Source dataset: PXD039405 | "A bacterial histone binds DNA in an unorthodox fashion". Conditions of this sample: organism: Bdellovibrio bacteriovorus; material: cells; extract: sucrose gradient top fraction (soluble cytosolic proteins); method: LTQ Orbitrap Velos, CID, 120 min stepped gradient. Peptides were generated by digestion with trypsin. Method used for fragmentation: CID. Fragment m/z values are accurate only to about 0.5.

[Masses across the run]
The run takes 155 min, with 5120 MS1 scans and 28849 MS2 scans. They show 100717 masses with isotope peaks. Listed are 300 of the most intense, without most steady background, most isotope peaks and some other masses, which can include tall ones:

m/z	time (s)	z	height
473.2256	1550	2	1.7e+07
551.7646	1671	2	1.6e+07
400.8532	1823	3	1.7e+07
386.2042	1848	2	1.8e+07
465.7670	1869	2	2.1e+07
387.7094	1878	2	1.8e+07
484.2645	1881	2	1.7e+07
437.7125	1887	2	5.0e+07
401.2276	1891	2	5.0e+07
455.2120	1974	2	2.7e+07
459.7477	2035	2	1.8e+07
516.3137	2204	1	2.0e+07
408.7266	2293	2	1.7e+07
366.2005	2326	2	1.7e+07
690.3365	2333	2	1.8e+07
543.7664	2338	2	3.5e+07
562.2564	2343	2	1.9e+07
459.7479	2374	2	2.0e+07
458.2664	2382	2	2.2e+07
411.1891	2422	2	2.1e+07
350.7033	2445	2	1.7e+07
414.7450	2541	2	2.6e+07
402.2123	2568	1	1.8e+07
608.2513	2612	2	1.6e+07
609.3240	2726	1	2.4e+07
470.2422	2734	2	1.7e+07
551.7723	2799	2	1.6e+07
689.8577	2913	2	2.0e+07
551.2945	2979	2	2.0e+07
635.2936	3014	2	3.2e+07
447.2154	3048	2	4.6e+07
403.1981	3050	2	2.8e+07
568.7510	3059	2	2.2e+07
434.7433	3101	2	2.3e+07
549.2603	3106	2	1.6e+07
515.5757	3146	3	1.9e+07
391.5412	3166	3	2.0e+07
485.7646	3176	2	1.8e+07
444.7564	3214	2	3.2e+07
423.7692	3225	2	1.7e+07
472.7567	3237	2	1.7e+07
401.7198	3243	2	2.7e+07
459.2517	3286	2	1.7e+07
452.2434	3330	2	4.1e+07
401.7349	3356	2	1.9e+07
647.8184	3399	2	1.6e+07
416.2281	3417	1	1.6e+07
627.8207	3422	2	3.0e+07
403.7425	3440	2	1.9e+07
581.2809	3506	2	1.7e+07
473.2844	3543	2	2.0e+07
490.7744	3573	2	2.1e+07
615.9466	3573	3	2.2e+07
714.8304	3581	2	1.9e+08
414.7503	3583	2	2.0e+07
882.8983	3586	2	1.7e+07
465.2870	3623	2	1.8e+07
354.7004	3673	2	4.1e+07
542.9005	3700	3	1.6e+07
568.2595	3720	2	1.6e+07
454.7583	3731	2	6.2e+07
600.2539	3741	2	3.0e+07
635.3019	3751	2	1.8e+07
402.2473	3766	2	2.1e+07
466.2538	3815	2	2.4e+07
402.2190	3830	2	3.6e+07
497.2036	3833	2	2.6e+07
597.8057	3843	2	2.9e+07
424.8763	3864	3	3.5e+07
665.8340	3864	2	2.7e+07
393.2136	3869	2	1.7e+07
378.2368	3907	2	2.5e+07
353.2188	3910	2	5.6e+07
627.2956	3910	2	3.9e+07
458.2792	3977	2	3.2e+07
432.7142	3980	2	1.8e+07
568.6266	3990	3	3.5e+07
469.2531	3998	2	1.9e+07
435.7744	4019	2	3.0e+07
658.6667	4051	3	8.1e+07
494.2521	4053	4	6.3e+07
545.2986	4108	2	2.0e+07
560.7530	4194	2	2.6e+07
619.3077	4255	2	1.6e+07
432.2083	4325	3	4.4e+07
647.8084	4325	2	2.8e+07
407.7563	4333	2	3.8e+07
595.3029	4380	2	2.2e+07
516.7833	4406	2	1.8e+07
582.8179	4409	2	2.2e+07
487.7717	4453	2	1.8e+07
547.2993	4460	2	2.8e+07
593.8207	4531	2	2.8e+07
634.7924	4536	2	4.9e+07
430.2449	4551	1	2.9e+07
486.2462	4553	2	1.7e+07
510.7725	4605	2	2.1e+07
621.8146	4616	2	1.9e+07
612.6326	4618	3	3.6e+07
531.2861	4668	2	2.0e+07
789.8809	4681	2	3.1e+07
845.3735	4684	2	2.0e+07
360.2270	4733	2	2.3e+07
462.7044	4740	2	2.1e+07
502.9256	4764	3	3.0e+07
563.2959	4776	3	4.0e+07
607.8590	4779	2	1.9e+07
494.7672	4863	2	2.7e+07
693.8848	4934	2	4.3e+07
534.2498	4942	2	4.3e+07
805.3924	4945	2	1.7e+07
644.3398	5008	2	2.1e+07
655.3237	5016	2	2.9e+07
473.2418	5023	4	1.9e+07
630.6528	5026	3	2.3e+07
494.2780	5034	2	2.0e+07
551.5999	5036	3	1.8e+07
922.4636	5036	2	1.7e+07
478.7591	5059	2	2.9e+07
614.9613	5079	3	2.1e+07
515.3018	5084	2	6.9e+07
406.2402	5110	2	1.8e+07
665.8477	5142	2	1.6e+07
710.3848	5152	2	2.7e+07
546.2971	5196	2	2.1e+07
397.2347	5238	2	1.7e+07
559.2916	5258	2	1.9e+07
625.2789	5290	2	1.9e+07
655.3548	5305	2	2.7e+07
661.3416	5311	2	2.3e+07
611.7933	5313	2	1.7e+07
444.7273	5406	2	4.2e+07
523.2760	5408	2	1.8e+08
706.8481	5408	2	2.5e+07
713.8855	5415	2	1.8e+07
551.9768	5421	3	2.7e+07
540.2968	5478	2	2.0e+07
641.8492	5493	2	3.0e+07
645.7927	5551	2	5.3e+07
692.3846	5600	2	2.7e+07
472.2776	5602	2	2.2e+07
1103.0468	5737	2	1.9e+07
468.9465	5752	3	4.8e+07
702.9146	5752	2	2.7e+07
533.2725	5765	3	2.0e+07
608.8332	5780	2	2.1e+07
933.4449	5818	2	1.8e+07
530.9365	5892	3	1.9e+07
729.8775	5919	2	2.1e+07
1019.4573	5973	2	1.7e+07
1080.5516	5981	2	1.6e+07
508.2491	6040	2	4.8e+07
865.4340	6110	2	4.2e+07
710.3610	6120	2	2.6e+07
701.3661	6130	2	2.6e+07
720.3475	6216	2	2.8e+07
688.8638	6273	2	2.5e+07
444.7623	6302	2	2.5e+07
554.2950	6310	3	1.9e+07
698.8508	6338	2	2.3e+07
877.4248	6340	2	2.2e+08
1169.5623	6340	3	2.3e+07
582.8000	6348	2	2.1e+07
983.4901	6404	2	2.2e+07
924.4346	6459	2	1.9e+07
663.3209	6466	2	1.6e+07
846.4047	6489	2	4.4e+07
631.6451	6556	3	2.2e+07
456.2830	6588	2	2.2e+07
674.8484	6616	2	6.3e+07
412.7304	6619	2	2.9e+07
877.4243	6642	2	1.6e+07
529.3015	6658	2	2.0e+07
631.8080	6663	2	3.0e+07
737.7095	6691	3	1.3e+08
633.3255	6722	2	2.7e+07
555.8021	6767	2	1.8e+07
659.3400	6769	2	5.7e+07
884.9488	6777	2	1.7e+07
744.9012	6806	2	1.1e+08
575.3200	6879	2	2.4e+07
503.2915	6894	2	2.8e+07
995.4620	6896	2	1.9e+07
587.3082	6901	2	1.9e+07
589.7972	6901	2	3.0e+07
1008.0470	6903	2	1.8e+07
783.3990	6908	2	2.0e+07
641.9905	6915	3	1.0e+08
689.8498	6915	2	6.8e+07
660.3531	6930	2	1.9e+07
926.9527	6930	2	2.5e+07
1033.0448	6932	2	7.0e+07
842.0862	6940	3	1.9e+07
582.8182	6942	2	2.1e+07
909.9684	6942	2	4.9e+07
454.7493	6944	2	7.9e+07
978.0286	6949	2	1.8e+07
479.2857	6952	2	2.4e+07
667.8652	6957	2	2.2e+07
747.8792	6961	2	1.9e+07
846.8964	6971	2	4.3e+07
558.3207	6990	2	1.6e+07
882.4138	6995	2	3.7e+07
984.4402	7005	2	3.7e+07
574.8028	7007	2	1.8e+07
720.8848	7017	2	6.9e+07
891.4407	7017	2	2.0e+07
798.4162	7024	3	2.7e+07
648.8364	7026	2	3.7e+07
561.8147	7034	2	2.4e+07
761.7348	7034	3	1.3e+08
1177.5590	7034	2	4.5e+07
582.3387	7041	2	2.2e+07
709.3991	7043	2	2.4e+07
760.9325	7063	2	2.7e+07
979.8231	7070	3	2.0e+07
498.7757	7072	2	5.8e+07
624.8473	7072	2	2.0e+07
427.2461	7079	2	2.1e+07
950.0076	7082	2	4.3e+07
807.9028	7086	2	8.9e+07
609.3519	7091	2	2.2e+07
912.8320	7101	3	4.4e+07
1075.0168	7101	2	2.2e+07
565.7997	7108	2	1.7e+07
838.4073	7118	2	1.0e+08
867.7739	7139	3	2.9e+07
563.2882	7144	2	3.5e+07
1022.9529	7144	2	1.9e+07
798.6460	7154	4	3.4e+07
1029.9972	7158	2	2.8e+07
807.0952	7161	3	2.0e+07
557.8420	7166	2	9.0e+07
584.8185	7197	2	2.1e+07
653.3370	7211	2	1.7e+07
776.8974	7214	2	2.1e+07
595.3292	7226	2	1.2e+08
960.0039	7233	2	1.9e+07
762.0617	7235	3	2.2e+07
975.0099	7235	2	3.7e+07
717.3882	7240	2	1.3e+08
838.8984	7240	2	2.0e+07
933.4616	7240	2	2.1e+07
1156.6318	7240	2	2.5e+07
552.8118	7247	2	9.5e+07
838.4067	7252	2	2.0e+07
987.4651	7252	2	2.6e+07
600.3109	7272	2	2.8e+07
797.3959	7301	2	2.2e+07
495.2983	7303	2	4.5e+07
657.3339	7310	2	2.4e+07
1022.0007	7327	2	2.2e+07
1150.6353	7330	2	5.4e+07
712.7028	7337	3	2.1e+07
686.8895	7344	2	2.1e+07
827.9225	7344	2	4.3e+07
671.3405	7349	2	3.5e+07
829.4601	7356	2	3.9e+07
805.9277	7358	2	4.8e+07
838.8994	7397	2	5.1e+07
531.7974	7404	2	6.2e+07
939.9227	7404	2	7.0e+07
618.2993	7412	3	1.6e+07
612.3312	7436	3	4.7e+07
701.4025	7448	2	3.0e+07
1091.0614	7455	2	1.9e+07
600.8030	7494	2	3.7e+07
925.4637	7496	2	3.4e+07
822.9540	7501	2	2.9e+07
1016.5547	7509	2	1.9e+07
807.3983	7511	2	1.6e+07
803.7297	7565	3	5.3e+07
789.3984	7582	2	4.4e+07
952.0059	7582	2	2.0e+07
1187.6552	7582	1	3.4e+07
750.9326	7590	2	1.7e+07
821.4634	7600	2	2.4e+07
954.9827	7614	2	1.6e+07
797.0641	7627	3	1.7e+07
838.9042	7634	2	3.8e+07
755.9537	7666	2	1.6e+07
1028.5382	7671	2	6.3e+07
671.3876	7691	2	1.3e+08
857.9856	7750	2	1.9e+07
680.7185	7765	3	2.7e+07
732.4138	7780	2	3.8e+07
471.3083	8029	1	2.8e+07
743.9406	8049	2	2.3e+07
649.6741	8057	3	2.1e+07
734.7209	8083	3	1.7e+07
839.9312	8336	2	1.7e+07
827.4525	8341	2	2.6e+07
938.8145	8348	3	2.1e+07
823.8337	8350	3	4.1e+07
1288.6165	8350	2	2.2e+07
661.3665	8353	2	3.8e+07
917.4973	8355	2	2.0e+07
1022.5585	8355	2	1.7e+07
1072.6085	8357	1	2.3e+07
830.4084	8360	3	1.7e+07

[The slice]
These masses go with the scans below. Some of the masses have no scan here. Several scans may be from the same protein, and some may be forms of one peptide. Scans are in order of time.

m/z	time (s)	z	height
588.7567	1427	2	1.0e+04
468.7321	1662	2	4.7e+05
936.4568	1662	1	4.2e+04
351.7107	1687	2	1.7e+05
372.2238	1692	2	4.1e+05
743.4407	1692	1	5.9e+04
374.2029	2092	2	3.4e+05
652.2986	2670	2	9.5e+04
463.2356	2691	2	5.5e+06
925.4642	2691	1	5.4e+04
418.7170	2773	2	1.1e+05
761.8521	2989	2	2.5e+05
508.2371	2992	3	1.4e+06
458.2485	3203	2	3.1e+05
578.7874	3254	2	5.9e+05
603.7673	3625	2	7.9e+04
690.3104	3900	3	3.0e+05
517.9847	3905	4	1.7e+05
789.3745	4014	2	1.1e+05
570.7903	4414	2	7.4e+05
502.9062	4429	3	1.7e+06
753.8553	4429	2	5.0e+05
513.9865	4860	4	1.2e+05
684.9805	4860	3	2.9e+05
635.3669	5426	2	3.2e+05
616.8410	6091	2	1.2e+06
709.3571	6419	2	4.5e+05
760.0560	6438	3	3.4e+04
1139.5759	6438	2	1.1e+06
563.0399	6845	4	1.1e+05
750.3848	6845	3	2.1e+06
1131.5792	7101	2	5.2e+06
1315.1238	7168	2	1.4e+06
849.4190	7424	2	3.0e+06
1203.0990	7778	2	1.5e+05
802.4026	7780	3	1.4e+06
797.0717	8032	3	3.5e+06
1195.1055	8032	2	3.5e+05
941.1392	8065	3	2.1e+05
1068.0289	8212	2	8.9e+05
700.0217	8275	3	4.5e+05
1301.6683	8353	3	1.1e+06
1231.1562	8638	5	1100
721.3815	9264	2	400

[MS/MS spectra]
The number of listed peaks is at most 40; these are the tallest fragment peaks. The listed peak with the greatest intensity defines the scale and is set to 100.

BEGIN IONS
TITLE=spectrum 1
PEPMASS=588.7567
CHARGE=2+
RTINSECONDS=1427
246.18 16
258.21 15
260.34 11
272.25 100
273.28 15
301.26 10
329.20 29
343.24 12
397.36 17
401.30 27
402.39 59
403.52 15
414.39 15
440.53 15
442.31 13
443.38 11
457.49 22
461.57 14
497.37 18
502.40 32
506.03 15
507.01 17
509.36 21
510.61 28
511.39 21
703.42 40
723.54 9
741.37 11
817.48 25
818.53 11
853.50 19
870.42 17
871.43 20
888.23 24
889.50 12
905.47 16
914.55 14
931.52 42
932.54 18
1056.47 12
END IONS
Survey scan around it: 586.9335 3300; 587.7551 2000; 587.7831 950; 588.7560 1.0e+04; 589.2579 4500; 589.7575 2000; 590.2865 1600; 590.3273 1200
Peak identities:
272.25 → y2 +PR
401.30 → y3 +E
502.40 → y4 +T
703.42 → y6 +NS
817.48 → y7 +N
931.52 → y8 +N
246.18 → b2 +MN
905.47 → b8
343.24 → b3-NH3 or y6-H2O(2+)
818.53 → y7 13C
932.54 → y8 13C
Peptide call: MNNNNSTEPR (confidence 0.99)

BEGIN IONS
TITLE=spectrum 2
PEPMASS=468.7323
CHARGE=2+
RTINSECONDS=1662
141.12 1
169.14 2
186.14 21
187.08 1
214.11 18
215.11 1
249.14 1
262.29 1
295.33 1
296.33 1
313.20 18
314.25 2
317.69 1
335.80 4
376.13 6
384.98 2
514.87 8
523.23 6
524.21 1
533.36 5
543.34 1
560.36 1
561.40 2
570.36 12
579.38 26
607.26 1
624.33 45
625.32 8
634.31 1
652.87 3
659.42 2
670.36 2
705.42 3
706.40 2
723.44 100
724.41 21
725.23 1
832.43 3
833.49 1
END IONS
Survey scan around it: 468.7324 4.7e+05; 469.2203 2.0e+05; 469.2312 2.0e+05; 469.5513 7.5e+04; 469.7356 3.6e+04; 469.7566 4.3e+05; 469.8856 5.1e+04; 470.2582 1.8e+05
Peak identities:
376.13 → y3 +NSR
523.23 → y4 +M[Oxidation]
624.33 → y5 +T
723.44 → y6 +V
214.11 → b2 +NV
313.20 → b3 +V
561.40 → b5 +TM[Oxidation]
705.42 → y6-H2O
186.14 → a2
533.36 → a5
524.21 → y4 13C
625.32 → y5 13C
724.41 → y6 13C
Peptide call: NVVTM[Oxidation]NSR (confidence 0.99)

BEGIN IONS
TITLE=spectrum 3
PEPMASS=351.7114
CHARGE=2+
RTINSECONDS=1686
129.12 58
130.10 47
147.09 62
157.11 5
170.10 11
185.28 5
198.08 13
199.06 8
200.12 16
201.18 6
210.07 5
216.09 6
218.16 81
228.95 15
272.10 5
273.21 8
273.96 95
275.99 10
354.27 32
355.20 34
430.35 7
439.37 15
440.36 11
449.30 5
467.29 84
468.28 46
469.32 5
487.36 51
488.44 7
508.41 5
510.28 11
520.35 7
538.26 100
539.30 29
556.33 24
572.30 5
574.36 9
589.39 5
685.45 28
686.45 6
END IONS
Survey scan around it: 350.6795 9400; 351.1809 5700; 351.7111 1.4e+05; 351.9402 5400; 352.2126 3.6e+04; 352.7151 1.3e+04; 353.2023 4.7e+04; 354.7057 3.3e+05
Peak identities:
147.09 → y1 +K
218.16 → y2 +A
430.35 → y4 +VL
487.36 → y5 +G
574.36 → y6 +S
216.09 → b2 +QS
273.21 → b3 +G
556.33 → b6 +VLA
129.12 → y1-H2O
200.12 → y2-H2O
198.08 → b2-H2O
355.20 → b4-NH3
467.29 → b5-H2O
488.44 → y5 13C
Peptide call: QSGVLAK (confidence 0.99)

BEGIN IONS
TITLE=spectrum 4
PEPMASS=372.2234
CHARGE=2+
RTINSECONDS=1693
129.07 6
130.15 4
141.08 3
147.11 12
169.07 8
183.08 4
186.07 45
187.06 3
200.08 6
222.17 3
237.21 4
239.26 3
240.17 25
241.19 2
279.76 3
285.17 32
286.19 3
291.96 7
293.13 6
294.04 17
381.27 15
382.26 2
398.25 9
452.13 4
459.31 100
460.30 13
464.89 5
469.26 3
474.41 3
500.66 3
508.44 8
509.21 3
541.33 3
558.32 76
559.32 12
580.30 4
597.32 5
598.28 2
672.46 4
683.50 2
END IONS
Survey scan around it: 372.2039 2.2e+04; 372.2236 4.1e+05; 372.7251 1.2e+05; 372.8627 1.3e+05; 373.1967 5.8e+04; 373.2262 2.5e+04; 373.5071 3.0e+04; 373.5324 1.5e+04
Peak identities:
147.11 → y1 +K
459.31 → y4 +IAQ
558.32 → y5 +V
279.76 → y5(2+)
672.46 → y6 +N
186.07 → b2 +AN
285.17 → b3 +V
398.25 → b4 +I
469.26 → b5 +A
597.32 → b6 +Q
129.07 → y1-H2O
541.33 → y5-NH3
169.07 → b2-NH3
381.27 → b4-NH3
580.30 → b6-NH3
382.26 → b4-NH3 13C
460.30 → y4 13C
559.32 → y5 13C
598.28 → b6 13C
Peptide call: ANVIAQK (confidence 0.99)

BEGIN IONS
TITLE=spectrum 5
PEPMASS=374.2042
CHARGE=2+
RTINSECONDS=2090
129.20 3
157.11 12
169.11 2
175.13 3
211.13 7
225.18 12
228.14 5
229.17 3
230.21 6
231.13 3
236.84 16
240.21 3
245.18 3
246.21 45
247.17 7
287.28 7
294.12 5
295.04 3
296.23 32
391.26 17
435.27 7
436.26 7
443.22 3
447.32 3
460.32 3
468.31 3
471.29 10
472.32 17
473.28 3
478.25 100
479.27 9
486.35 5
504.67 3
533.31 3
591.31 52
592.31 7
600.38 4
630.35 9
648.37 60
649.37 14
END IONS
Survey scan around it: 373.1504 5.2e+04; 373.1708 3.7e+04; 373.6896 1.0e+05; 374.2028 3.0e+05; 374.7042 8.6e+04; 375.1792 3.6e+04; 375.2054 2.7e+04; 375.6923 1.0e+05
Peak identities:
175.13 → y1 +R
391.26 → y3 +ES
478.25 → y4 +S
591.31 → y5 +L
296.23 → y5(2+)
648.37 → y6 +G
157.11 → b2 +VG
486.35 → b5 +LSE
245.18 → y2-NH3
460.32 → y4-H2O
630.35 → y6-H2O
468.31 → b5-H2O
129.20 → a2
479.27 → y4 13C
592.31 → y5 13C
649.37 → y6 13C
Peptide call: VGLSESR (confidence 0.99)

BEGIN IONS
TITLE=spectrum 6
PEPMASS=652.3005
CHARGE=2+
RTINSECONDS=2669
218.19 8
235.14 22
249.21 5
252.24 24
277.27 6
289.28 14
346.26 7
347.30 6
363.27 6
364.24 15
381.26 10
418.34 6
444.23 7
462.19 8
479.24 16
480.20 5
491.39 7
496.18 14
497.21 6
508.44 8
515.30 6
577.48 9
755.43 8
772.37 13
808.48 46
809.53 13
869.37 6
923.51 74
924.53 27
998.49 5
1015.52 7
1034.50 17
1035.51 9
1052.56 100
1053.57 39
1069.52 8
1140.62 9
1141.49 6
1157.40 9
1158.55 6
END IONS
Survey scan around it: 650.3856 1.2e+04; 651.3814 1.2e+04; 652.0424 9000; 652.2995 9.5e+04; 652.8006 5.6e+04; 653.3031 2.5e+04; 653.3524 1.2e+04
Peak identities:
218.19 → y2 +AK
289.28 → y3 +A
418.34 → y4 +E
808.48 → y7 +YLN
923.51 → y8 +D
462.19 → y8(2+)
1052.56 → y9 +E
252.24 → b2 +NH
381.26 → b3 +E
496.18 → b4 +D
772.37 → b6 +YL
1015.52 → b8 +NE
508.44 → b8(2+)
1157.40 → b10 +AA
515.30 → y5-NH3
1034.50 → y9-H2O
235.14 → b2-NH3
363.27 → b3-H2O
364.24 → b3-NH3
479.24 → b4-NH3
755.43 → b6-NH3
869.37 → b7-NH3
998.49 → b8-NH3
1069.52 → b9-NH3
480.20 → b4-NH3 13C
809.53 → y7 13C
924.53 → y8 13C
1053.57 → y9 13C
1158.55 → b10 13C
Peptide call: NHEDYLNEAAK (confidence 0.99)

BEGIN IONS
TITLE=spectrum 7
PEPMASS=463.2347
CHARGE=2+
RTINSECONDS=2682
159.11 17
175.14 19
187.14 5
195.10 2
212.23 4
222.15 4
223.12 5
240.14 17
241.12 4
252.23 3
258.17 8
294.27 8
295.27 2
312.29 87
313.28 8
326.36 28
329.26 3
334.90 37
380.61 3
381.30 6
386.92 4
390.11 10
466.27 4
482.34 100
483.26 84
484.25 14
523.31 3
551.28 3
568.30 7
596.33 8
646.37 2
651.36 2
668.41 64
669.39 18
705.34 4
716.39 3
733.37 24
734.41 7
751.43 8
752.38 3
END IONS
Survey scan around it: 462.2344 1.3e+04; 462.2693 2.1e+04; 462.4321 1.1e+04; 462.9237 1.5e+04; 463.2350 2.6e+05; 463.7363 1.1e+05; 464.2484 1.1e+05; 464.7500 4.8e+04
Peak identities:
175.14 → y1 +R
312.29 → y2 +H
482.34 → y4 +GI
668.41 → y5 +W
334.90 → y5(2+)
258.17 → b2 +EQ
751.43 → b6
294.27 → y2-H2O
651.36 → y5-NH3
240.14 → b2-H2O
596.33 → b5-H2O
733.37 → b6-H2O
159.11 → imm W
669.39 → y5 13C
752.38 → b6 13C
Peptide call: EQWGIHR (confidence 0.95)

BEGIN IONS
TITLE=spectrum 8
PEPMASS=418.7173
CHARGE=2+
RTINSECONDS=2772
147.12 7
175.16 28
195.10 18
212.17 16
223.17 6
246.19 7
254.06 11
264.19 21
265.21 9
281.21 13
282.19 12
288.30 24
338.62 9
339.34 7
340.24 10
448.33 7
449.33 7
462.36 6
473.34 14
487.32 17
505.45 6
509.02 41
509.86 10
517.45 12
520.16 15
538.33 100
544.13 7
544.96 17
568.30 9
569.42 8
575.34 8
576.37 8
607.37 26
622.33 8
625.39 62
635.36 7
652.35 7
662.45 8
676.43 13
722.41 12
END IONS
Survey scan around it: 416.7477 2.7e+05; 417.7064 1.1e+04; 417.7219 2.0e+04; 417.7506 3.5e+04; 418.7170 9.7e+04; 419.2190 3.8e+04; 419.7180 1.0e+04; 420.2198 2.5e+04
Peak identities:
175.16 → y1 +R
288.30 → y2 +L
538.33 → y4 +YS
625.39 → y5 +S
722.41 → y6 +P
212.17 → b2 +NP
462.36 → b4 +SY
662.45 → b6 +SL
607.37 → y5-H2O
195.10 → b2-NH3
281.21 → b3-H2O
Peptide call: NPSYSLR (confidence 0.99)

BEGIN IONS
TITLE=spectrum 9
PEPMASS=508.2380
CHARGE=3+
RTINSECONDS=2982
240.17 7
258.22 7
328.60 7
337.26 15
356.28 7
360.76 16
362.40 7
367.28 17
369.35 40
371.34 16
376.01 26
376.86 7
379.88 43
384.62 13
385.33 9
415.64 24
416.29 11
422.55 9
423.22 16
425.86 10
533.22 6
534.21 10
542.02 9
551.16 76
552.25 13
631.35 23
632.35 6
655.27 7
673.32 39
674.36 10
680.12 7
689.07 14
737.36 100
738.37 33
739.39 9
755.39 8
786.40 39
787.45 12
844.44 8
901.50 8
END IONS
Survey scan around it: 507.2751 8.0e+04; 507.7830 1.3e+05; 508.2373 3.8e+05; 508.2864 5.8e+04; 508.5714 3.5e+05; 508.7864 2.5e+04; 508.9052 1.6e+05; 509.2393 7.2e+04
Peak identities:
423.22 → y3 +EM[Oxidation]K
737.36 → y5 +WQ
369.35 → y5(2+)
425.86 → y6(2+) +L
258.22 → b2 +TR
673.32 → b6
337.26 → b6(2+)
786.40 → b7 +L
689.07 → b11(2+)
533.22 → y4-H2O
534.21 → y4-NH3
240.17 → b2-H2O
655.27 → b6-H2O
384.62 → b7-H2O(2+)
542.02 → b9-H2O(2+)
416.29 → a4
551.16 → y4 or b9(2+)
674.36 → b6 13C
738.37 → y5 13C
787.45 → b7 13C
Peptide call: TREGNDLWQEM[Oxidation]K (confidence 0.99)

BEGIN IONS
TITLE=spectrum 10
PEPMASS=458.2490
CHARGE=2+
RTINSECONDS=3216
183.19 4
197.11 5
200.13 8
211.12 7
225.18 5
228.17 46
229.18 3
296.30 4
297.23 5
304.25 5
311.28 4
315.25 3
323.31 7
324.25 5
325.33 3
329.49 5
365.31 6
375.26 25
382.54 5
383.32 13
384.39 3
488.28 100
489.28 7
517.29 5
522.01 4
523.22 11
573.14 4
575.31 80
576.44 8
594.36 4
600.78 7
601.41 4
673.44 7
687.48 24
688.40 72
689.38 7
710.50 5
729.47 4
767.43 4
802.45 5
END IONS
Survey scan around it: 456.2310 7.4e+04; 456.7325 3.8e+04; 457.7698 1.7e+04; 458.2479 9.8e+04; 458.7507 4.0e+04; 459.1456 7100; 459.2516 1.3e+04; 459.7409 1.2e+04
Peak identities:
304.25 → y2 +ER
488.28 → y4 +PS
575.31 → y5 +S
688.40 → y6 +L
802.45 → y7 +N
228.17 → b2 +LN
211.12 → b2-NH3
323.31 → b3-H2O
594.36 → b6-H2O
200.13 → a2
489.28 → y4 13C
576.44 → y5 13C
689.38 → y6 13C
Peptide call: LNLSPSER (confidence 0.99)

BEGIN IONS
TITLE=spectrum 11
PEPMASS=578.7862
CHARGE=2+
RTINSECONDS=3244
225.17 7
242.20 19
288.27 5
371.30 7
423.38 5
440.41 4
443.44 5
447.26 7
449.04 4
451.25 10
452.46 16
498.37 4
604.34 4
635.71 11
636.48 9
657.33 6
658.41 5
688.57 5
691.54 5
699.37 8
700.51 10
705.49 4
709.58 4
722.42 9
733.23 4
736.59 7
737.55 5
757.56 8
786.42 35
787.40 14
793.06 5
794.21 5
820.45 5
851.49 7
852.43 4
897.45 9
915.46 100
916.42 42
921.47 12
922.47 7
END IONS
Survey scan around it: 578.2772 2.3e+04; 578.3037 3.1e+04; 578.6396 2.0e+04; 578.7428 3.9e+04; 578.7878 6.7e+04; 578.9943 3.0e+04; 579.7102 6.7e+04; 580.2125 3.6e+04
Peak identities:
288.27 → y2 +IR
451.25 → y3 +Y
699.37 → y5 +M[Oxidation]T
786.42 → y6 +S
915.46 → y7 +E
242.20 → b2 +LQ
371.30 → b3 +E
897.45 → y7-H2O
225.17 → b2-NH3
851.49 → b7-H2O
787.40 → y6 13C
916.42 → y7 13C
Peptide call: LQESM[Oxidation]TYIR (confidence 0.99)

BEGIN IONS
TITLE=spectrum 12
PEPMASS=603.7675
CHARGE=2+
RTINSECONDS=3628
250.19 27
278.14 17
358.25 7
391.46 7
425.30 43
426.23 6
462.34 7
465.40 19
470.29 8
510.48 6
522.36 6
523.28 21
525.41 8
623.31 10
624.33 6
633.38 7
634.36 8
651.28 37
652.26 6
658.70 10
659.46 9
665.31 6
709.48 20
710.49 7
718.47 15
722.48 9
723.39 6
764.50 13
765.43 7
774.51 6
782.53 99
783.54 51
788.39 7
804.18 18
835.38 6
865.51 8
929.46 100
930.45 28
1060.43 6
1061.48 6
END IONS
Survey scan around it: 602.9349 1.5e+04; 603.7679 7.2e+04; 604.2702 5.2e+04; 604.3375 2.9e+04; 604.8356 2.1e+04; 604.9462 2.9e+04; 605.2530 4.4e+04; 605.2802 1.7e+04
Peak identities:
523.28 → y4
651.28 → y5 +Q
782.53 → y6 +M
929.46 → y7 +F
465.40 → y7(2+)
278.14 → b2 +NY
425.30 → b3 +F
1060.43 → b8
358.25 → y3-H2O
633.38 → y5-H2O
634.36 → y5-NH3
250.19 → a2
426.23 → b3 13C
652.26 → y5 13C
783.54 → y6 13C
930.45 → y7 13C
Peptide call: NYFMQM[Oxidation]QTK (confidence 0.99)

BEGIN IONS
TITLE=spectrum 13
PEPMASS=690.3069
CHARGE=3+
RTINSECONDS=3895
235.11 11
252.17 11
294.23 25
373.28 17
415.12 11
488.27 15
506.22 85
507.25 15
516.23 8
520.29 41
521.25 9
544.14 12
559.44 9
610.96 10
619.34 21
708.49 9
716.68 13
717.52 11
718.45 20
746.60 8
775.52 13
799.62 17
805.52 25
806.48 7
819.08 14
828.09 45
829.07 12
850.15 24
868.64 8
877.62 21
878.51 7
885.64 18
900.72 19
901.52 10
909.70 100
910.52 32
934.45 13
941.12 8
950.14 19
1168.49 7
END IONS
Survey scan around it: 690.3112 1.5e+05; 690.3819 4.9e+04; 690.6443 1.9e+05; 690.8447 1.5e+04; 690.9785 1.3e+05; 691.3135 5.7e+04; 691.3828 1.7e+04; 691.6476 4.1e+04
Peak identities:
373.28 → y3 +PTR
520.29 → y4 +F
619.34 → y5 +V
718.45 → y6 +V
805.52 → y7 +S
934.45 → y8 +E
1168.49 → y10 +SM[Oxidation]
746.60 → y13(2+) +EGH
828.09 → y14(2+) +Y
909.70 → y15(2+) +Y
252.17 → b2 +NH
415.12 → b3 +Y
775.52 → b13(2+)
819.08 → y14-H2O(2+)
235.11 → b2-NH3
559.44 → b9-H2O(2+)
521.25 → y4 13C
806.48 → y7 13C
Peptide call: NHYYEGHSM[Oxidation]ESVVFPTR (confidence 0.90)

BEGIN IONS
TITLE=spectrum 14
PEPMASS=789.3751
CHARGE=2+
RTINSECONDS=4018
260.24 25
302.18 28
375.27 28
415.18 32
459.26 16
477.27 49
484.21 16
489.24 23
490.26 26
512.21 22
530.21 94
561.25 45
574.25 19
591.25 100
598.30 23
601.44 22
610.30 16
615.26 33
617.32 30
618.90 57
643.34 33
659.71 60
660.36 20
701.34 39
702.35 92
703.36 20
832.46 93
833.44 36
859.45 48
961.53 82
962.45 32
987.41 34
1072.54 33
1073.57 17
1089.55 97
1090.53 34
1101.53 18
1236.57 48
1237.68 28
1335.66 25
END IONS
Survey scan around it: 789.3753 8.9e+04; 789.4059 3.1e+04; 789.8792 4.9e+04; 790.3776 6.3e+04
Peak identities:
477.27 → y4
591.25 → y5 +N
832.46 → y7 +LQ
961.53 → y8 +E
1089.55 → y9 +Q
1236.57 → y10 +M[Oxidation]
618.90 → y10(2+)
1335.66 → y11 +V
489.24 → b4
617.32 → b5 +Q
859.45 → b7 +EL
987.41 → b8 +Q
1101.53 → b9 +N
459.26 → y4-H2O
574.25 → y5-NH3
833.44 → y7 13C
962.45 → y8 13C
1090.53 → y9 13C
1237.68 → y10 13C
Peptide call: LEVM[Oxidation]QELQNSENK (confidence 0.99)

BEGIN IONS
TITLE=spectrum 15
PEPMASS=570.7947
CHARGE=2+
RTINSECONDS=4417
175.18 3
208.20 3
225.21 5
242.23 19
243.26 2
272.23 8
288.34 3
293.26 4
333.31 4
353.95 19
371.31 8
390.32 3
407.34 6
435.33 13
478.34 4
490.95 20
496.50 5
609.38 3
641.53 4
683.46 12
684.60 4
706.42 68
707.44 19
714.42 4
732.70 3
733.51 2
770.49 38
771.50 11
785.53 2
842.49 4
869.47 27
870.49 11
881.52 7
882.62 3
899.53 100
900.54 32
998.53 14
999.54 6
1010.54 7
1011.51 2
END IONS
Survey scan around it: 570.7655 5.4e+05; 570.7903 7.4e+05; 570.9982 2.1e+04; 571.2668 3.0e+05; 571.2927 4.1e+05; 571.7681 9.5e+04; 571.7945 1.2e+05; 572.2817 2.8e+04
Against scan 11, the neutral mass is about 15.98 Da lighter. The peaks in common include scan 11's b2, b3 and y2. Moved by the same mass: that scan's y5 to 683.46, y6 to 770.49, y7 to 899.53.
Peak identities:
175.18 → y1 +R
288.34 → y2 +I
683.46 → y5 +MTY
770.49 → y6 +S
899.53 → y7 +E
242.23 → b2 +LQ
371.31 → b3 +E
333.31 → y5-H2O(2+)
881.52 → y7-H2O
1010.54 → y8-NH3
225.21 → b2-NH3
684.60 → y5 13C
771.50 → y6 13C
882.62 → y7-H2O 13C
900.54 → y7 13C
1011.51 → y8-NH3 13C
Peptide call: LQESMTYIR (confidence 0.90)

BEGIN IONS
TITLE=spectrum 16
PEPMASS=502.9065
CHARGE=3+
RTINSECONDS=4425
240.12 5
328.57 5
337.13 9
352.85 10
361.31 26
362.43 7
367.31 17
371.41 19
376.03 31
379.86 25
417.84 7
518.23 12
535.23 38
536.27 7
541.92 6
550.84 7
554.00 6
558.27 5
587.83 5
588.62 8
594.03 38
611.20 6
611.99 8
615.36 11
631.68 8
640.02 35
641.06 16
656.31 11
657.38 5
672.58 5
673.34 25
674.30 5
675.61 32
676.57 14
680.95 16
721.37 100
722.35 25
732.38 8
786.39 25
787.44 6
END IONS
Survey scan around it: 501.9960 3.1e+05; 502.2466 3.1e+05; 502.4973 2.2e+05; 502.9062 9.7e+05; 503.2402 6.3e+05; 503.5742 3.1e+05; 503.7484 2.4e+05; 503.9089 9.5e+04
Relative to scan 9, this peptide measures about 15.99 Da lighter. Shared peaks include scan 9's b6, b6(2+) and b7. Shifted by that mass, divided by the ion's charge: scan 9's b11(2+) to 680.95, y5 to 721.37, y5(2+) to 361.31, y6(2+) to 417.84.
Peak identities:
535.23 → y4
721.37 → y5 +W
361.31 → y5(2+)
417.84 → y6(2+) +L
558.27 → b5
673.34 → b6 +D
337.13 → b6(2+)
786.39 → b7 +L
550.84 → b9(2+) +WQ
615.36 → b10(2+) +E
680.95 → b11(2+) +M
518.23 → y4-NH3
240.12 → b2-H2O
541.92 → b9-H2O(2+)
536.27 → y4 13C
674.30 → b6 13C
722.35 → y5 13C
787.44 → b7 13C
Peptide call: TREGNDLWQEMK (confidence 0.99)

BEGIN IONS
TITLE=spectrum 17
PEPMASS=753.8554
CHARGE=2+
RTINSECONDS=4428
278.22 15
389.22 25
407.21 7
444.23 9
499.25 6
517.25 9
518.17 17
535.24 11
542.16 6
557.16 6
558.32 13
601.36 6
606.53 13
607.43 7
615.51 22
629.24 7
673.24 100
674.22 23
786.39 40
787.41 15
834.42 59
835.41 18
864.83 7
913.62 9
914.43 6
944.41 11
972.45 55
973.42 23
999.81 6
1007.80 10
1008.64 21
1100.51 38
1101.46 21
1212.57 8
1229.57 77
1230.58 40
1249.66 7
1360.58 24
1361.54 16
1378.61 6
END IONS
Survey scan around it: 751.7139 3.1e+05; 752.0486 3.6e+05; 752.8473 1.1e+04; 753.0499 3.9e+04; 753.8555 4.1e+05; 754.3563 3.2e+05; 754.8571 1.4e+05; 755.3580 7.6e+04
Same neutral mass as scan 16, in a different charge state and at about the same time. Shared peaks include scan 16's b5, b6, b7, b10(2+) and y4.
Peak identities:
278.22 → y2 +MK
407.21 → y3 +E
535.24 → y4 +Q
834.42 → y6 +LW
1249.66 → y10
444.23 → b4
558.32 → b5 +N
673.24 → b6 +D
786.39 → b7 +L
972.45 → b8 +W
1100.51 → b9 +Q
1229.57 → b10 +E
615.51 → b10(2+)
1360.58 → b11 +M
389.22 → y3-H2O
517.25 → y4-H2O
518.17 → y4-NH3
1212.57 → b10-NH3
944.41 → a8
674.22 → b6 13C
787.41 → b7 13C
835.41 → y6 13C
973.42 → b8 13C
1101.46 → b9 13C
1230.58 → b10 13C
1361.54 → b11 13C
Peptide call: TREGNDLWQEMK (confidence 0.99)

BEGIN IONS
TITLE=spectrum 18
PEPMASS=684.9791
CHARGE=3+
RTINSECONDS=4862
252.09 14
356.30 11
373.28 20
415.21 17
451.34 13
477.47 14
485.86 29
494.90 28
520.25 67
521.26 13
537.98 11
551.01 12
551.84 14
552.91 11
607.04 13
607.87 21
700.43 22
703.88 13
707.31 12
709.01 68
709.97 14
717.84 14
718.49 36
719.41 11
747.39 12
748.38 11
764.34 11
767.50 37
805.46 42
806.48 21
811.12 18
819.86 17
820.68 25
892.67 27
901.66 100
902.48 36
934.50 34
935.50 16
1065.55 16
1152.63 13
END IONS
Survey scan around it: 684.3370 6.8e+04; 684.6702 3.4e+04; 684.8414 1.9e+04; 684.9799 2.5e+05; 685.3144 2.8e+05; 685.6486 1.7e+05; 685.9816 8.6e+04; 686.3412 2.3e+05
Compared with scan 13, the neutral mass is about 15.98 Da lighter. The peaks in common include that scan's b2, b3, y3, y4, y6, y7 and y8. Shifted by that mass, divided by the ion's charge: that scan's b13(2+) to 767.50, y10 to 1152.63, y14(2+) to 819.86, y15(2+) to 901.66.
Peak identities:
373.28 → y3 +PTR
520.25 → y4 +F
718.49 → y6 +VV
805.46 → y7 +S
934.50 → y8 +E
1065.55 → y9 +M
1152.63 → y10 +S
819.86 → y14(2+)
901.66 → y15(2+) +Y
252.09 → b2 +NH
415.21 → b3 +Y
707.31 → b5 +YE
764.34 → b6 +G
451.34 → b7(2+) +H
494.90 → b8(2+) +S
717.84 → b12(2+)
767.50 → b13(2+) +V
356.30 → y3-NH3
700.43 → y6-H2O
811.12 → y14-H2O(2+)
747.39 → b6-NH3
485.86 → b8-H2O(2+)
709.01 → b12-H2O(2+)
521.26 → y4 13C
719.41 → y6 13C
806.48 → y7 13C
935.50 → y8 13C
Peptide call: NHYYEGHSMESVVFPTR (confidence 0.99)

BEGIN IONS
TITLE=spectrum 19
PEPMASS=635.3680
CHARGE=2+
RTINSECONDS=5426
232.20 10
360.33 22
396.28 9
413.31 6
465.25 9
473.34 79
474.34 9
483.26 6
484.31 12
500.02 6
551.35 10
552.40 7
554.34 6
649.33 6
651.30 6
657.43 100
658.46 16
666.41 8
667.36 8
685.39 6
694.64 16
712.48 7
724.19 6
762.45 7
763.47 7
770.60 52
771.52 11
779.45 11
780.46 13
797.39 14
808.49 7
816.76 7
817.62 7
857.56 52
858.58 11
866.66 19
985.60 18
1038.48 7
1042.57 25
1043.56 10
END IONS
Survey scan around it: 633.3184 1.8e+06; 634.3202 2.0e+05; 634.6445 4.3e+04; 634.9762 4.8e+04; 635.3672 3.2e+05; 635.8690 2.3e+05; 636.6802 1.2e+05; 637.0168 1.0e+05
Peak identities:
232.20 → y2 +GR
360.33 → y3 +Q
473.34 → y4 +L
657.43 → y6 +AI
770.60 → y7 +I
857.56 → y8 +S
985.60 → y9 +Q
1042.57 → y10 +G
413.31 → b4
797.39 → b8
1038.48 → b10 +LQ
484.31 → y9-H2O(2+)
396.28 → b4-NH3
483.26 → b5-NH3
666.41 → b7-H2O
667.36 → b7-NH3
779.45 → b8-H2O
780.46 → b8-NH3
474.34 → y4 13C
658.46 → y6 13C
771.52 → y7 13C
858.58 → y8 13C
1043.56 → y10 13C
Peptide call: INGQSIAILQGR (confidence 0.99)

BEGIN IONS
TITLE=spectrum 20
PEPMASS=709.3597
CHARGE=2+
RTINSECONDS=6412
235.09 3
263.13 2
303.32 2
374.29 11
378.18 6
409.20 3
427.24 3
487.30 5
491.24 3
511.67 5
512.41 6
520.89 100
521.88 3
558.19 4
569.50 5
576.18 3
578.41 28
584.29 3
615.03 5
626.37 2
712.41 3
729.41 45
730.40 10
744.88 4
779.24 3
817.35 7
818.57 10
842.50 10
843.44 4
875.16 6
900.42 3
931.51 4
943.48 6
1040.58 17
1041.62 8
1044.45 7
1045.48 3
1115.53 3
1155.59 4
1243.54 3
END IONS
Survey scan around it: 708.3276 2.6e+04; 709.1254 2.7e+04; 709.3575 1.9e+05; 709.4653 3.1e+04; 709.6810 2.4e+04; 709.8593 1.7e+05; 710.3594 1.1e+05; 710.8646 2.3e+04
Peak identities:
303.32 → y2 +QR
374.29 → y3 +A
487.30 → y4 +I
729.41 → y6 +QN
842.50 → y7 +I
943.48 → y8 +T
1040.58 → y9 +P
520.89 → y9(2+)
1155.59 → y10 +D
578.41 → y10(2+)
263.13 → b2 +DF
378.18 → b3 +D
576.18 → b5 +PT
817.35 → b7 +IQ
931.51 → b8 +N
1044.45 → b9 +I
1115.53 → b10 +A
1243.54 → b11 +Q
584.29 → y5-NH3
712.41 → y6-NH3
558.19 → b5-H2O
235.09 → a2
730.40 → y6 13C
843.44 → y7 13C
1041.62 → y9 13C
1045.48 → b9 13C
Peptide call: DFDPTIQNIAQR (confidence 0.99)

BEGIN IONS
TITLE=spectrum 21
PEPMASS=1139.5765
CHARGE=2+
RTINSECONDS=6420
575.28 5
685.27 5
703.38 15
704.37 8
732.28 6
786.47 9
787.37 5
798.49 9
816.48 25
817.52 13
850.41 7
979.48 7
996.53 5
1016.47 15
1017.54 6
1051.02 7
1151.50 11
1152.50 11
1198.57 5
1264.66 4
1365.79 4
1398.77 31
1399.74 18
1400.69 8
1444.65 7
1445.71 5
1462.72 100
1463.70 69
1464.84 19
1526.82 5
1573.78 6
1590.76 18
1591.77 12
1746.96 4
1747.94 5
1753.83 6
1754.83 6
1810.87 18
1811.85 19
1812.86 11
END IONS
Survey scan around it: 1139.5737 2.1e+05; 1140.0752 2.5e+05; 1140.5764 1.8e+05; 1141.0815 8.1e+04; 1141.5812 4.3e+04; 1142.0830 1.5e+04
Peak identities:
703.38 → y6
850.41 → y7 +M[Oxidation]
979.48 → y8 +E
1151.50 → y10 +AT
1264.66 → y11 +L
1365.79 → y12 +T
1462.72 → y13 +P
1590.76 → y14 +Q
1753.83 → y15 +Y
1810.87 → y16 +G
816.48 → b8
1198.57 → b12
685.27 → y6-H2O
1444.65 → y13-H2O
1573.78 → y14-NH3
798.49 → b8-H2O
996.53 → b10-H2O
704.37 → y6 13C
817.52 → b8 13C
1463.70 → y13 13C
1591.77 → y14 13C
1754.83 → y15 13C
1811.85 → y16 13C
Peptide call: IPSAVGYQPTLATEM[Oxidation]GTLQER (confidence 0.98)

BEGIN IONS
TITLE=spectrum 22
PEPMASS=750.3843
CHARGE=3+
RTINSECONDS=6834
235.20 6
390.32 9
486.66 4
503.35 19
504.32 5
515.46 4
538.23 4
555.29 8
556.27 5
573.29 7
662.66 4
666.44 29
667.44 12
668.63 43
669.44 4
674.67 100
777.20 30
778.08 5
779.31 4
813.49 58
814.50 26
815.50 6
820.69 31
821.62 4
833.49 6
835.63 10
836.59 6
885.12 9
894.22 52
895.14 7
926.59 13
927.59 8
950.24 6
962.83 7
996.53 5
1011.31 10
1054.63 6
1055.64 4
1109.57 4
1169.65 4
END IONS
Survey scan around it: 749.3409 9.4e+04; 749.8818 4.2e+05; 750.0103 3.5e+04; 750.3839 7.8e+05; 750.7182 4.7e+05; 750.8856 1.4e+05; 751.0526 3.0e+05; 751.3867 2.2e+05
Peak identities:
835.63 → y8
515.46 → y10(2+) +GH
777.20 → y15(2+)
820.69 → y16(2+) +S
894.22 → y17(2+) +F
962.83 → y18(2+) +H
1011.31 → y19(2+) +P
674.67 → y19(3+)
950.24 → b18(2+)
668.63 → y19-H2O(3+)
836.59 → y8 13C
Peptide call: DIPHFSPPTVEGHSGNLIFGK (confidence 0.99)

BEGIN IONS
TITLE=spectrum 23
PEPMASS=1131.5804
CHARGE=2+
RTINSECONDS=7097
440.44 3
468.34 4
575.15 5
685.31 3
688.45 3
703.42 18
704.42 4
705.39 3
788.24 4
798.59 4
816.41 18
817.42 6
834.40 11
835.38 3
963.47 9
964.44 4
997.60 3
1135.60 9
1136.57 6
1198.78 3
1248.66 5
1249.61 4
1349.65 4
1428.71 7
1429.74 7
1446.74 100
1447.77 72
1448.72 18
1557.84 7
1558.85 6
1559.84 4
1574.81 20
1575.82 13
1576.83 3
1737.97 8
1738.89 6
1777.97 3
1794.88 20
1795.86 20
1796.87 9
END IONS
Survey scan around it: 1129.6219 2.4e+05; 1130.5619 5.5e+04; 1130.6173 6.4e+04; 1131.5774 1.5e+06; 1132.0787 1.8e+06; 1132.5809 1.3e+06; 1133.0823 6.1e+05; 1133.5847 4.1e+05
Relative to scan 21, this peptide measures about 15.99 Da lighter. Shared peaks include scan 21's b8, b12 and y6. Moved by the same mass: that scan's y7 to 834.40, y8 to 963.47, y10 to 1135.60, y11 to 1248.66, y12 to 1349.65.
Peak identities:
703.42 → y6
834.40 → y7 +M
963.47 → y8 +E
1135.60 → y10 +AT
1248.66 → y11 +L
1349.65 → y12 +T
1446.74 → y13 +P
1574.81 → y14 +Q
1737.97 → y15 +Y
1794.88 → y16 +G
468.34 → b5
688.45 → b7 +GY
816.41 → b8 +Q
1198.78 → b12
685.31 → y6-H2O
1429.74 → y13-NH3
1557.84 → y14-NH3
1777.97 → y16-NH3
997.60 → b10-NH3
440.44 → a5
704.42 → y6 13C
835.38 → y7 13C
964.44 → y8 13C
1136.57 → y10 13C
1249.61 → y11 13C
1447.77 → y13 13C
1558.85 → y14-NH3 13C
1575.82 → y14 13C
1738.89 → y15 13C
1795.86 → y16 13C
Peptide call: IPSAVGYQPTLATEMGTLQER (confidence 0.99)

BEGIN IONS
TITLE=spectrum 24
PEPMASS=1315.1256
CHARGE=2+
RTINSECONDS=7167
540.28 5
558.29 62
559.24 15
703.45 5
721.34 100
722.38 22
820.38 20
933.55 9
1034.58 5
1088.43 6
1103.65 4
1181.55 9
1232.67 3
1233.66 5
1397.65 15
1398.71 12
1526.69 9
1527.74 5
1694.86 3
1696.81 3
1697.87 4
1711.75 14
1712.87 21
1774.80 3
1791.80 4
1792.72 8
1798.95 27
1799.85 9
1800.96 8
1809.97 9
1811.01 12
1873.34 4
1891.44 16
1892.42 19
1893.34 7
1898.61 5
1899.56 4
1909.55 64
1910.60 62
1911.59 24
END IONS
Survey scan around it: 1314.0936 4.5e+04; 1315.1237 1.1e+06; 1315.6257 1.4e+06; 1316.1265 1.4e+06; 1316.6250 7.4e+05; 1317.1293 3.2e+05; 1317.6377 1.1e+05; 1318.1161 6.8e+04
Peak identities:
558.29 → y5
721.34 → y6 +Y
820.38 → y7 +V
933.55 → y8 +L
1034.58 → y9 +T
1181.55 → y10 +M[Oxidation]
1397.65 → y12 +SE
1526.69 → y13 +E
1711.75 → y15 +GQ
1798.95 → y16 +S
1103.65 → b10
1232.67 → b11 +E
1696.81 → b15
1809.97 → b16 +L
540.28 → y5-H2O
703.45 → y6-H2O
1694.86 → y15-NH3
1791.80 → b16-H2O
1792.72 → b16-NH3
559.24 → y5 13C
722.38 → y6 13C
1398.71 → y12 13C
1527.74 → y13 13C
1697.87 → b15 13C
1799.85 → y16 13C
1811.01 → b16 13C
Peptide call: VQFLDEVSGQESEM[Oxidation]TLVYPQDAK (confidence 0.90)

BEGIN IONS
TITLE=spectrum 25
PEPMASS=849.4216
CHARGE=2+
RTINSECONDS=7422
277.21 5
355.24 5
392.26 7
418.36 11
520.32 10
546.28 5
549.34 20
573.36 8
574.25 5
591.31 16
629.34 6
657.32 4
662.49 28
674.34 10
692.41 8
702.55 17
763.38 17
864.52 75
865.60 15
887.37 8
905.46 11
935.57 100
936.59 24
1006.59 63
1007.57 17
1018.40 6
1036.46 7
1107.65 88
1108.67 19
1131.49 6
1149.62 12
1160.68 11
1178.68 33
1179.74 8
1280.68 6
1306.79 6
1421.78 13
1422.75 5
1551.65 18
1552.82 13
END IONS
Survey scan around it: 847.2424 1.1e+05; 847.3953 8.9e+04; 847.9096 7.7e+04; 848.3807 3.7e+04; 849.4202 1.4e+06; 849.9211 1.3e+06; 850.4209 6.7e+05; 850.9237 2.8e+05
Peak identities:
418.36 → y4
549.34 → y5 +M
662.49 → y6 +L
864.52 → y8 +AM
935.57 → y9 +A
1006.59 → y10 +A
1107.65 → y11 +T
1178.68 → y12 +A
1306.79 → y13 +Q
1421.78 → y14 +D
277.21 → b2 +FE
392.26 → b3 +D
520.32 → b4 +Q
591.31 → b5 +A
692.41 → b6 +T
763.38 → b7 +A
905.46 → b9 +AA
1036.46 → b10 +M
1149.62 → b11 +L
1280.68 → b12 +M
1551.65 → b15 +TGI
1160.68 → y12-H2O
702.55 → y14-H2O(2+)
573.36 → b5-H2O
674.34 → b6-H2O
887.37 → b9-H2O
1018.40 → b10-H2O
1131.49 → b11-H2O
865.60 → y8 13C
936.59 → y9 13C
1007.57 → y10 13C
1108.67 → y11 13C
1179.74 → y12 13C
1422.75 → y14 13C
1552.82 → b15 13C
Peptide call: FEDQATAAAMLMTGIK (confidence 0.99)

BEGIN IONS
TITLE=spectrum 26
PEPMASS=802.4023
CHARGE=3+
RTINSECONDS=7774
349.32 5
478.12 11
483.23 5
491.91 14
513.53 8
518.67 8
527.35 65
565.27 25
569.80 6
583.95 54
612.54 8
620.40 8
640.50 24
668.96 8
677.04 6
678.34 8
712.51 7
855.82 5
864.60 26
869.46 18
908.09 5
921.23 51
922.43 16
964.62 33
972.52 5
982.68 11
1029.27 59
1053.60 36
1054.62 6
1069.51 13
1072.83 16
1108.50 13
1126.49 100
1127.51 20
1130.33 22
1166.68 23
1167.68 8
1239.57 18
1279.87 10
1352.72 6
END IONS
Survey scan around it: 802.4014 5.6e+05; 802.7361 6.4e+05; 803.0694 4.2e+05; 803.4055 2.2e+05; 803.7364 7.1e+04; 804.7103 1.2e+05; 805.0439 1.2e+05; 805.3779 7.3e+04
Peak identities:
349.32 → y3 +SDK
478.12 → y4 +E
565.27 → y5 +S
678.34 → y6 +L
922.43 → y8 +DE
1069.51 → y9 +M[Oxidation]
1126.49 → y10 +G
1239.57 → y11 +L
620.40 → y11(2+)
1352.72 → y12 +I
677.04 → y12(2+)
712.51 → y13(2+) +A
869.46 → b7
982.68 → b8 +I
491.91 → b8(2+)
1053.60 → b9 +A
527.35 → b9(2+)
1166.68 → b10 +I
583.95 → b10(2+)
1279.87 → b11 +L
640.50 → b11(2+)
668.96 → b12(2+) +G
864.60 → b15(2+) +M[Oxidation]DE
921.23 → b16(2+) +L
964.62 → b17(2+) +S
1029.27 → b18(2+) +E
1072.83 → b19(2+) +S
1130.33 → b20(2+) +D
1108.50 → y10-H2O
1054.62 → b9 13C
1127.51 → y10 13C
1167.68 → b10 13C
Peptide call: NRELQDIIAILGM[Oxidation]DELSESDK (confidence 0.99)

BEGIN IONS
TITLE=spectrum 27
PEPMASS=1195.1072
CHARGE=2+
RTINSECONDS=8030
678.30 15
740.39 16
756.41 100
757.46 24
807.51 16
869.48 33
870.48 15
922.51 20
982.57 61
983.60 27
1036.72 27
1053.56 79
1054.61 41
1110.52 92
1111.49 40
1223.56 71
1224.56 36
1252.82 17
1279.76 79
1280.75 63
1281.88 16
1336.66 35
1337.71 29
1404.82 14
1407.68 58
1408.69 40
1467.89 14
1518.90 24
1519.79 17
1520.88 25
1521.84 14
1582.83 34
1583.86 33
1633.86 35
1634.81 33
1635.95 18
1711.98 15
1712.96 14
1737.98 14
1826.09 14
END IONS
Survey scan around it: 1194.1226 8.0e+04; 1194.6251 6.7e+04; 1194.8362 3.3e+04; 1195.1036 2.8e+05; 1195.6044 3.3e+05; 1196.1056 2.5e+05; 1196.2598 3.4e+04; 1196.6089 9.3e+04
Relative to scan 26, this peptide measures about 15.99 Da lighter. The peaks in common include that scan's b7, b8, b11, y6 and y8. Moved by the same mass: that scan's y10 to 1110.52, y11 to 1223.56, y12 to 1336.66.
Peak identities:
678.30 → y6
807.51 → y7 +E
922.51 → y8 +D
1110.52 → y10 +GM
1223.56 → y11 +L
1336.66 → y12 +I
1407.68 → y13 +A
1520.88 → y14 +I
1633.86 → y15 +I
756.41 → b6
869.48 → b7 +I
982.57 → b8 +I
1279.76 → b11 +AIL
1467.89 → b13 +GM
1582.83 → b14 +D
1711.98 → b15 +E
1036.72 → b9-NH3
1053.56 → b9 or y9
757.46 → b6 13C
870.48 → b7 13C
983.60 → b8 13C
1111.49 → y10 13C
1224.56 → y11 13C
1280.75 → b11 13C
1337.71 → y12 13C
1408.69 → y13 13C
1521.84 → y14 13C
1583.86 → b14 13C
1634.81 → y15 13C
1712.96 → b15 13C
Peptide call: NRELQDIIAILGMDELSESDK (confidence 0.99)

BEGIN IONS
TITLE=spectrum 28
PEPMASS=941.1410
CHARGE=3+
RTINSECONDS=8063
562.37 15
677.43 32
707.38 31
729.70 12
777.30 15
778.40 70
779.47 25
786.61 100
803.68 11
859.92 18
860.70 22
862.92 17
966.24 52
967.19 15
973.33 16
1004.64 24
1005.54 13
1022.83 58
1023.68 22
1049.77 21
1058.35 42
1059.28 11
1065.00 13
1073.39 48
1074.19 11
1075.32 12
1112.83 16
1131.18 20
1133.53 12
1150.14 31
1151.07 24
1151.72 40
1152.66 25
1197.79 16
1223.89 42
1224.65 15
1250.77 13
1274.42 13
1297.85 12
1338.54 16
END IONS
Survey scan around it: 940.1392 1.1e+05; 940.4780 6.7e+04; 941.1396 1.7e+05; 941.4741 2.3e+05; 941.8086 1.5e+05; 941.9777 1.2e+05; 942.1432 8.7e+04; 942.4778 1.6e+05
Peak identities:
562.37 → y5
677.43 → y6 +D
778.40 → y7 +T
1004.64 → y9 +IL
1151.72 → y10 +F
1250.77 → y11 +V
1058.35 → y18(2+)
786.61 → b13(2+)
966.24 → b16(2+) +VFI
1022.83 → b17(2+) +L
1073.39 → b18(2+) +T
1223.89 → b21(2+) +DDA
1274.42 → b22(2+) +T
1338.54 → b23(2+) +Q
707.38 → b6 or y12(2+)
779.47 → y7 13C
1005.54 → y9 13C
1152.66 → y10 13C
Peptide call: EHVELVPIFDDNYVFILTDDATQK (confidence 0.99)

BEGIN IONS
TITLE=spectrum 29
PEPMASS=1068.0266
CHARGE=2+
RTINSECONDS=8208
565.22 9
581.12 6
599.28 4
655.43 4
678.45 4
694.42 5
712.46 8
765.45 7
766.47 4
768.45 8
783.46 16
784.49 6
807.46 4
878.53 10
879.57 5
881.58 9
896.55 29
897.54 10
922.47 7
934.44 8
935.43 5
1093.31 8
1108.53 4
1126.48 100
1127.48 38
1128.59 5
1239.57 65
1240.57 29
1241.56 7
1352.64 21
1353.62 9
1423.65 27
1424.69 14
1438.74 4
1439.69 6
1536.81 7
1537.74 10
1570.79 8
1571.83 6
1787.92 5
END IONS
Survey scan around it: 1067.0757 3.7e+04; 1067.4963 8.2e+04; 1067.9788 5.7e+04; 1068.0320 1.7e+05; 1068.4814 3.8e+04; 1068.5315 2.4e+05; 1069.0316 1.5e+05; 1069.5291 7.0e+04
Compared with scan 26, the neutral mass is about 270.15 Da lighter. Shared peaks include that scan's y5, y6, y8, y10, y11 and y12. Moved by the same mass: scan 26's b7 to 599.28 (b5 here), b8 to 712.46 (b6 here), b9 to 783.46 (b7 here), b10 to 896.55 (b8 here).
Peak identities:
565.22 → y5
678.45 → y6 +L
807.46 → y7 +E
922.47 → y8 +D
1126.48 → y10 +GM[Oxidation]
1239.57 → y11 +L
1352.64 → y12 +I
1423.65 → y13 +A
1536.81 → y14 +I
599.28 → b5
712.46 → b6 +I
783.46 → b7 +A
896.55 → b8 +I
1570.79 → b14
1108.53 → y10-H2O
694.42 → b6-H2O
765.45 → b7-H2O
878.53 → b8-H2O
1439.69 → b13-H2O
784.49 → b7 13C
897.54 → b8 13C
1127.48 → y10 13C
1240.57 → y11 13C
1353.62 → y12 13C
1424.69 → y13 13C
1571.83 → b14 13C
Peptide call: ELQDIIAILGM[Oxidation]DELSESDK (confidence 0.99)

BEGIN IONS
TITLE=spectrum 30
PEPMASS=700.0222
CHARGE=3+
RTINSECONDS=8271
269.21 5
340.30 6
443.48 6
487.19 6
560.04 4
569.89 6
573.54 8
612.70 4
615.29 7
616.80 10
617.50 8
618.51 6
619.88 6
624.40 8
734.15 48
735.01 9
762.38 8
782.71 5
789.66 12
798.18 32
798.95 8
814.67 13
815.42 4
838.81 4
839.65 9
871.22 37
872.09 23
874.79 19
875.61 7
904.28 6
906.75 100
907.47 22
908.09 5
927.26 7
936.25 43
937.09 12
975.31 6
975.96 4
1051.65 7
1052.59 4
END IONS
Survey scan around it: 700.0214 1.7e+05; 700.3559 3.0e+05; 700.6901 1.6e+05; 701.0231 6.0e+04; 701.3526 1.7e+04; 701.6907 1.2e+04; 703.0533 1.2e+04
Peak identities:
269.21 → y2 +HI
340.30 → y3 +A
443.48 → y7(2+)
573.54 → y9(2+) +FL
616.80 → y10(2+) +S
734.15 → y12(2+) +FS
798.18 → y13(2+) +Q
936.25 → y15(2+) +EM[Oxidation]
487.19 → b4-NH3
615.29 → b5-NH3
762.38 → b6-NH3
814.67 → b13-H2O(2+)
906.75 → b15-H2O(2+)
871.22 → y14(2+) or b14-H2O(2+)
Peptide call: QVEM[Oxidation]QFSSFLREFIAHI (confidence 0.99)

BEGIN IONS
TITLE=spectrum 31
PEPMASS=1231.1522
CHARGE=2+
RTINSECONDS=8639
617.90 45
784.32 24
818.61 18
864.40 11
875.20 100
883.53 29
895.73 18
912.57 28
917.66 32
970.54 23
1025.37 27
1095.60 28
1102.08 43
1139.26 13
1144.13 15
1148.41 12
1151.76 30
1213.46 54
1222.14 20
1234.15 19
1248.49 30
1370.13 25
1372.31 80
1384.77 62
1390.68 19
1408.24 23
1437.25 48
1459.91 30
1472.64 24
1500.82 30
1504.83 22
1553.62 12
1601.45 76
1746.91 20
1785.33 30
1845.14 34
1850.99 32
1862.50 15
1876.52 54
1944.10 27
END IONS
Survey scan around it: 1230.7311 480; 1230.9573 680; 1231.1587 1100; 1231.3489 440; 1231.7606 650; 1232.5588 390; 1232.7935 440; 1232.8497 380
Peak identities: no ion series assigned
Peptide call: no confident match

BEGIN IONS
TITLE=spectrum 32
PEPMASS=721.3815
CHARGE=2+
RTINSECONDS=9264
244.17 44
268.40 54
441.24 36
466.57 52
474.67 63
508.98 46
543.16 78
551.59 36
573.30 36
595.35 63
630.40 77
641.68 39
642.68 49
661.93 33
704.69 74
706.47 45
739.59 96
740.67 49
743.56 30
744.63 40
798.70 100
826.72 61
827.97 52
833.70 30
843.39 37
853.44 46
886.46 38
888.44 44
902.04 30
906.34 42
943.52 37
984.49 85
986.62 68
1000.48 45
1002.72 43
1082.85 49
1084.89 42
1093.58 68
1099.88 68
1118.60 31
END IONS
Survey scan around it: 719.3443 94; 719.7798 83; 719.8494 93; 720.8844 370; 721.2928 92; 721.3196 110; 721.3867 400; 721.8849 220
Peak identities: no ion series assigned
Peptide call: none found

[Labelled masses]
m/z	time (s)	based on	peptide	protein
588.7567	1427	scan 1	MNNNNSTEPR	rnk
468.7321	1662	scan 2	NVVTM[Oxidation]NSR	rnk
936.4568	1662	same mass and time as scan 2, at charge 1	NVVTM[Oxidation]NSR	rnk
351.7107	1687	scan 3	QSGVLAK	atpD
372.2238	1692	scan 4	ANVIAQK	rnk
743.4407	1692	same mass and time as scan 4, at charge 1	ANVIAQK	rnk
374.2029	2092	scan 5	VGLSESR	HTH cro/C1-type domain-containing protein (Q6MLW8)
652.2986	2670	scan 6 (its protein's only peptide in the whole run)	NHEDYLNEAAK	TolA protein (Q6MQ11) (rests on one peptide)
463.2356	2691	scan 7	EQWGIHR	atpD
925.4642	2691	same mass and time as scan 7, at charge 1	EQWGIHR	atpD
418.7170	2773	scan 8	NPSYSLR	HTH cro/C1-type domain-containing protein (Q6MLW8)
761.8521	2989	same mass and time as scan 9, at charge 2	TREGNDLWQEM[Oxidation]K	atpD
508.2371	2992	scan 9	TREGNDLWQEM[Oxidation]K	atpD
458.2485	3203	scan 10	LNLSPSER	HTH cro/C1-type domain-containing protein (Q6MLW8)
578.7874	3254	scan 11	LQESM[Oxidation]TYIR	pnp
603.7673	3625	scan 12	NYFMQM[Oxidation]QTK	HTH cro/C1-type domain-containing protein (Q6MLW8)
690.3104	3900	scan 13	NHYYEGHSM[Oxidation]ESVVFPTR	pnp
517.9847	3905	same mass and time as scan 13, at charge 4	NHYYEGHSM[Oxidation]ESVVFPTR	pnp
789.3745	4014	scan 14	LEVM[Oxidation]QELQNSENK	HTH cro/C1-type domain-containing protein (Q6MLW8)
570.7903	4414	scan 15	LQESMTYIR	pnp
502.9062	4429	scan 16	TREGNDLWQEMK	atpD
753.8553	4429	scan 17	TREGNDLWQEMK	atpD
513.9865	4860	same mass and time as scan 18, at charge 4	NHYYEGHSMESVVFPTR	pnp
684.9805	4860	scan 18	NHYYEGHSMESVVFPTR	pnp
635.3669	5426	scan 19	INGQSIAILQGR	pnp
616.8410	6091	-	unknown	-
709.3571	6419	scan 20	DFDPTIQNIAQR	HTH cro/C1-type domain-containing protein (Q6MLW8)
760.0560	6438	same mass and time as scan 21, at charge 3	IPSAVGYQPTLATEM[Oxidation]GTLQER	atpD
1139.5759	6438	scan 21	IPSAVGYQPTLATEM[Oxidation]GTLQER	atpD
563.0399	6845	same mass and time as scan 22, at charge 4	DIPHFSPPTVEGHSGNLIFGK	pnp
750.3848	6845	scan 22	DIPHFSPPTVEGHSGNLIFGK	pnp
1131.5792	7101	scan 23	IPSAVGYQPTLATEMGTLQER	atpD
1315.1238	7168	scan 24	VQFLDEVSGQESEM[Oxidation]TLVYPQDAK	rnk
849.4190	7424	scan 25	FEDQATAAAMLMTGIK	atpD
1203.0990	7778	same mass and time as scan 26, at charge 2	NRELQDIIAILGM[Oxidation]DELSESDK	atpD
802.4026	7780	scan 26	NRELQDIIAILGM[Oxidation]DELSESDK	atpD
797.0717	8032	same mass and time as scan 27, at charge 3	NRELQDIIAILGMDELSESDK	atpD
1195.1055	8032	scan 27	NRELQDIIAILGMDELSESDK	atpD
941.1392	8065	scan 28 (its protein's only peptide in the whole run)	EHVELVPIFDDNYVFILTDDATQK	gloB (rests on one peptide)
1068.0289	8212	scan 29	ELQDIIAILGM[Oxidation]DELSESDK	atpD
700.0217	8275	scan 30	QVEM[Oxidation]QFSSFLREFIAHI	pnp
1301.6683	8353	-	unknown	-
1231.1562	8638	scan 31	unknown	-
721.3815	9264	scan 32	unknown	-

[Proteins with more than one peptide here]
- Scans 1, 2, 4 and 24: 4 peptides of Regulator of nucleoside diphosphate kinase (rnk, Q6MQZ8). These scans cover residues 1-10, 43-49 and 54-84 of its 138 residues.
- Scans 3, 7, 9, 16, 17, 21, 23, 25, 26, 27 and 29: 7 peptides of ATP synthase subunit beta (atpD, Q6MGM7). These scans cover residues 111-117, 122-137, 189-207, 268-288 and 374-394 of its 468 residues.
- Scans 5, 8, 10, 12, 14 and 20: 6 peptides of HTH cro/C1-type domain-containing protein (Bd1885, Q6MLW8). These scans cover residues 22-28, 49-55, 63-70, 129-140, 189-197 and 236-248 of its 267 residues.
- Scans 11, 13, 15, 18, 19, 22 and 30: 5 peptides of Purine nucleoside phosphorylase (pnp, Q6MGR6). These scans cover residues 15-23, 57-106 and 264-280 of its 280 residues.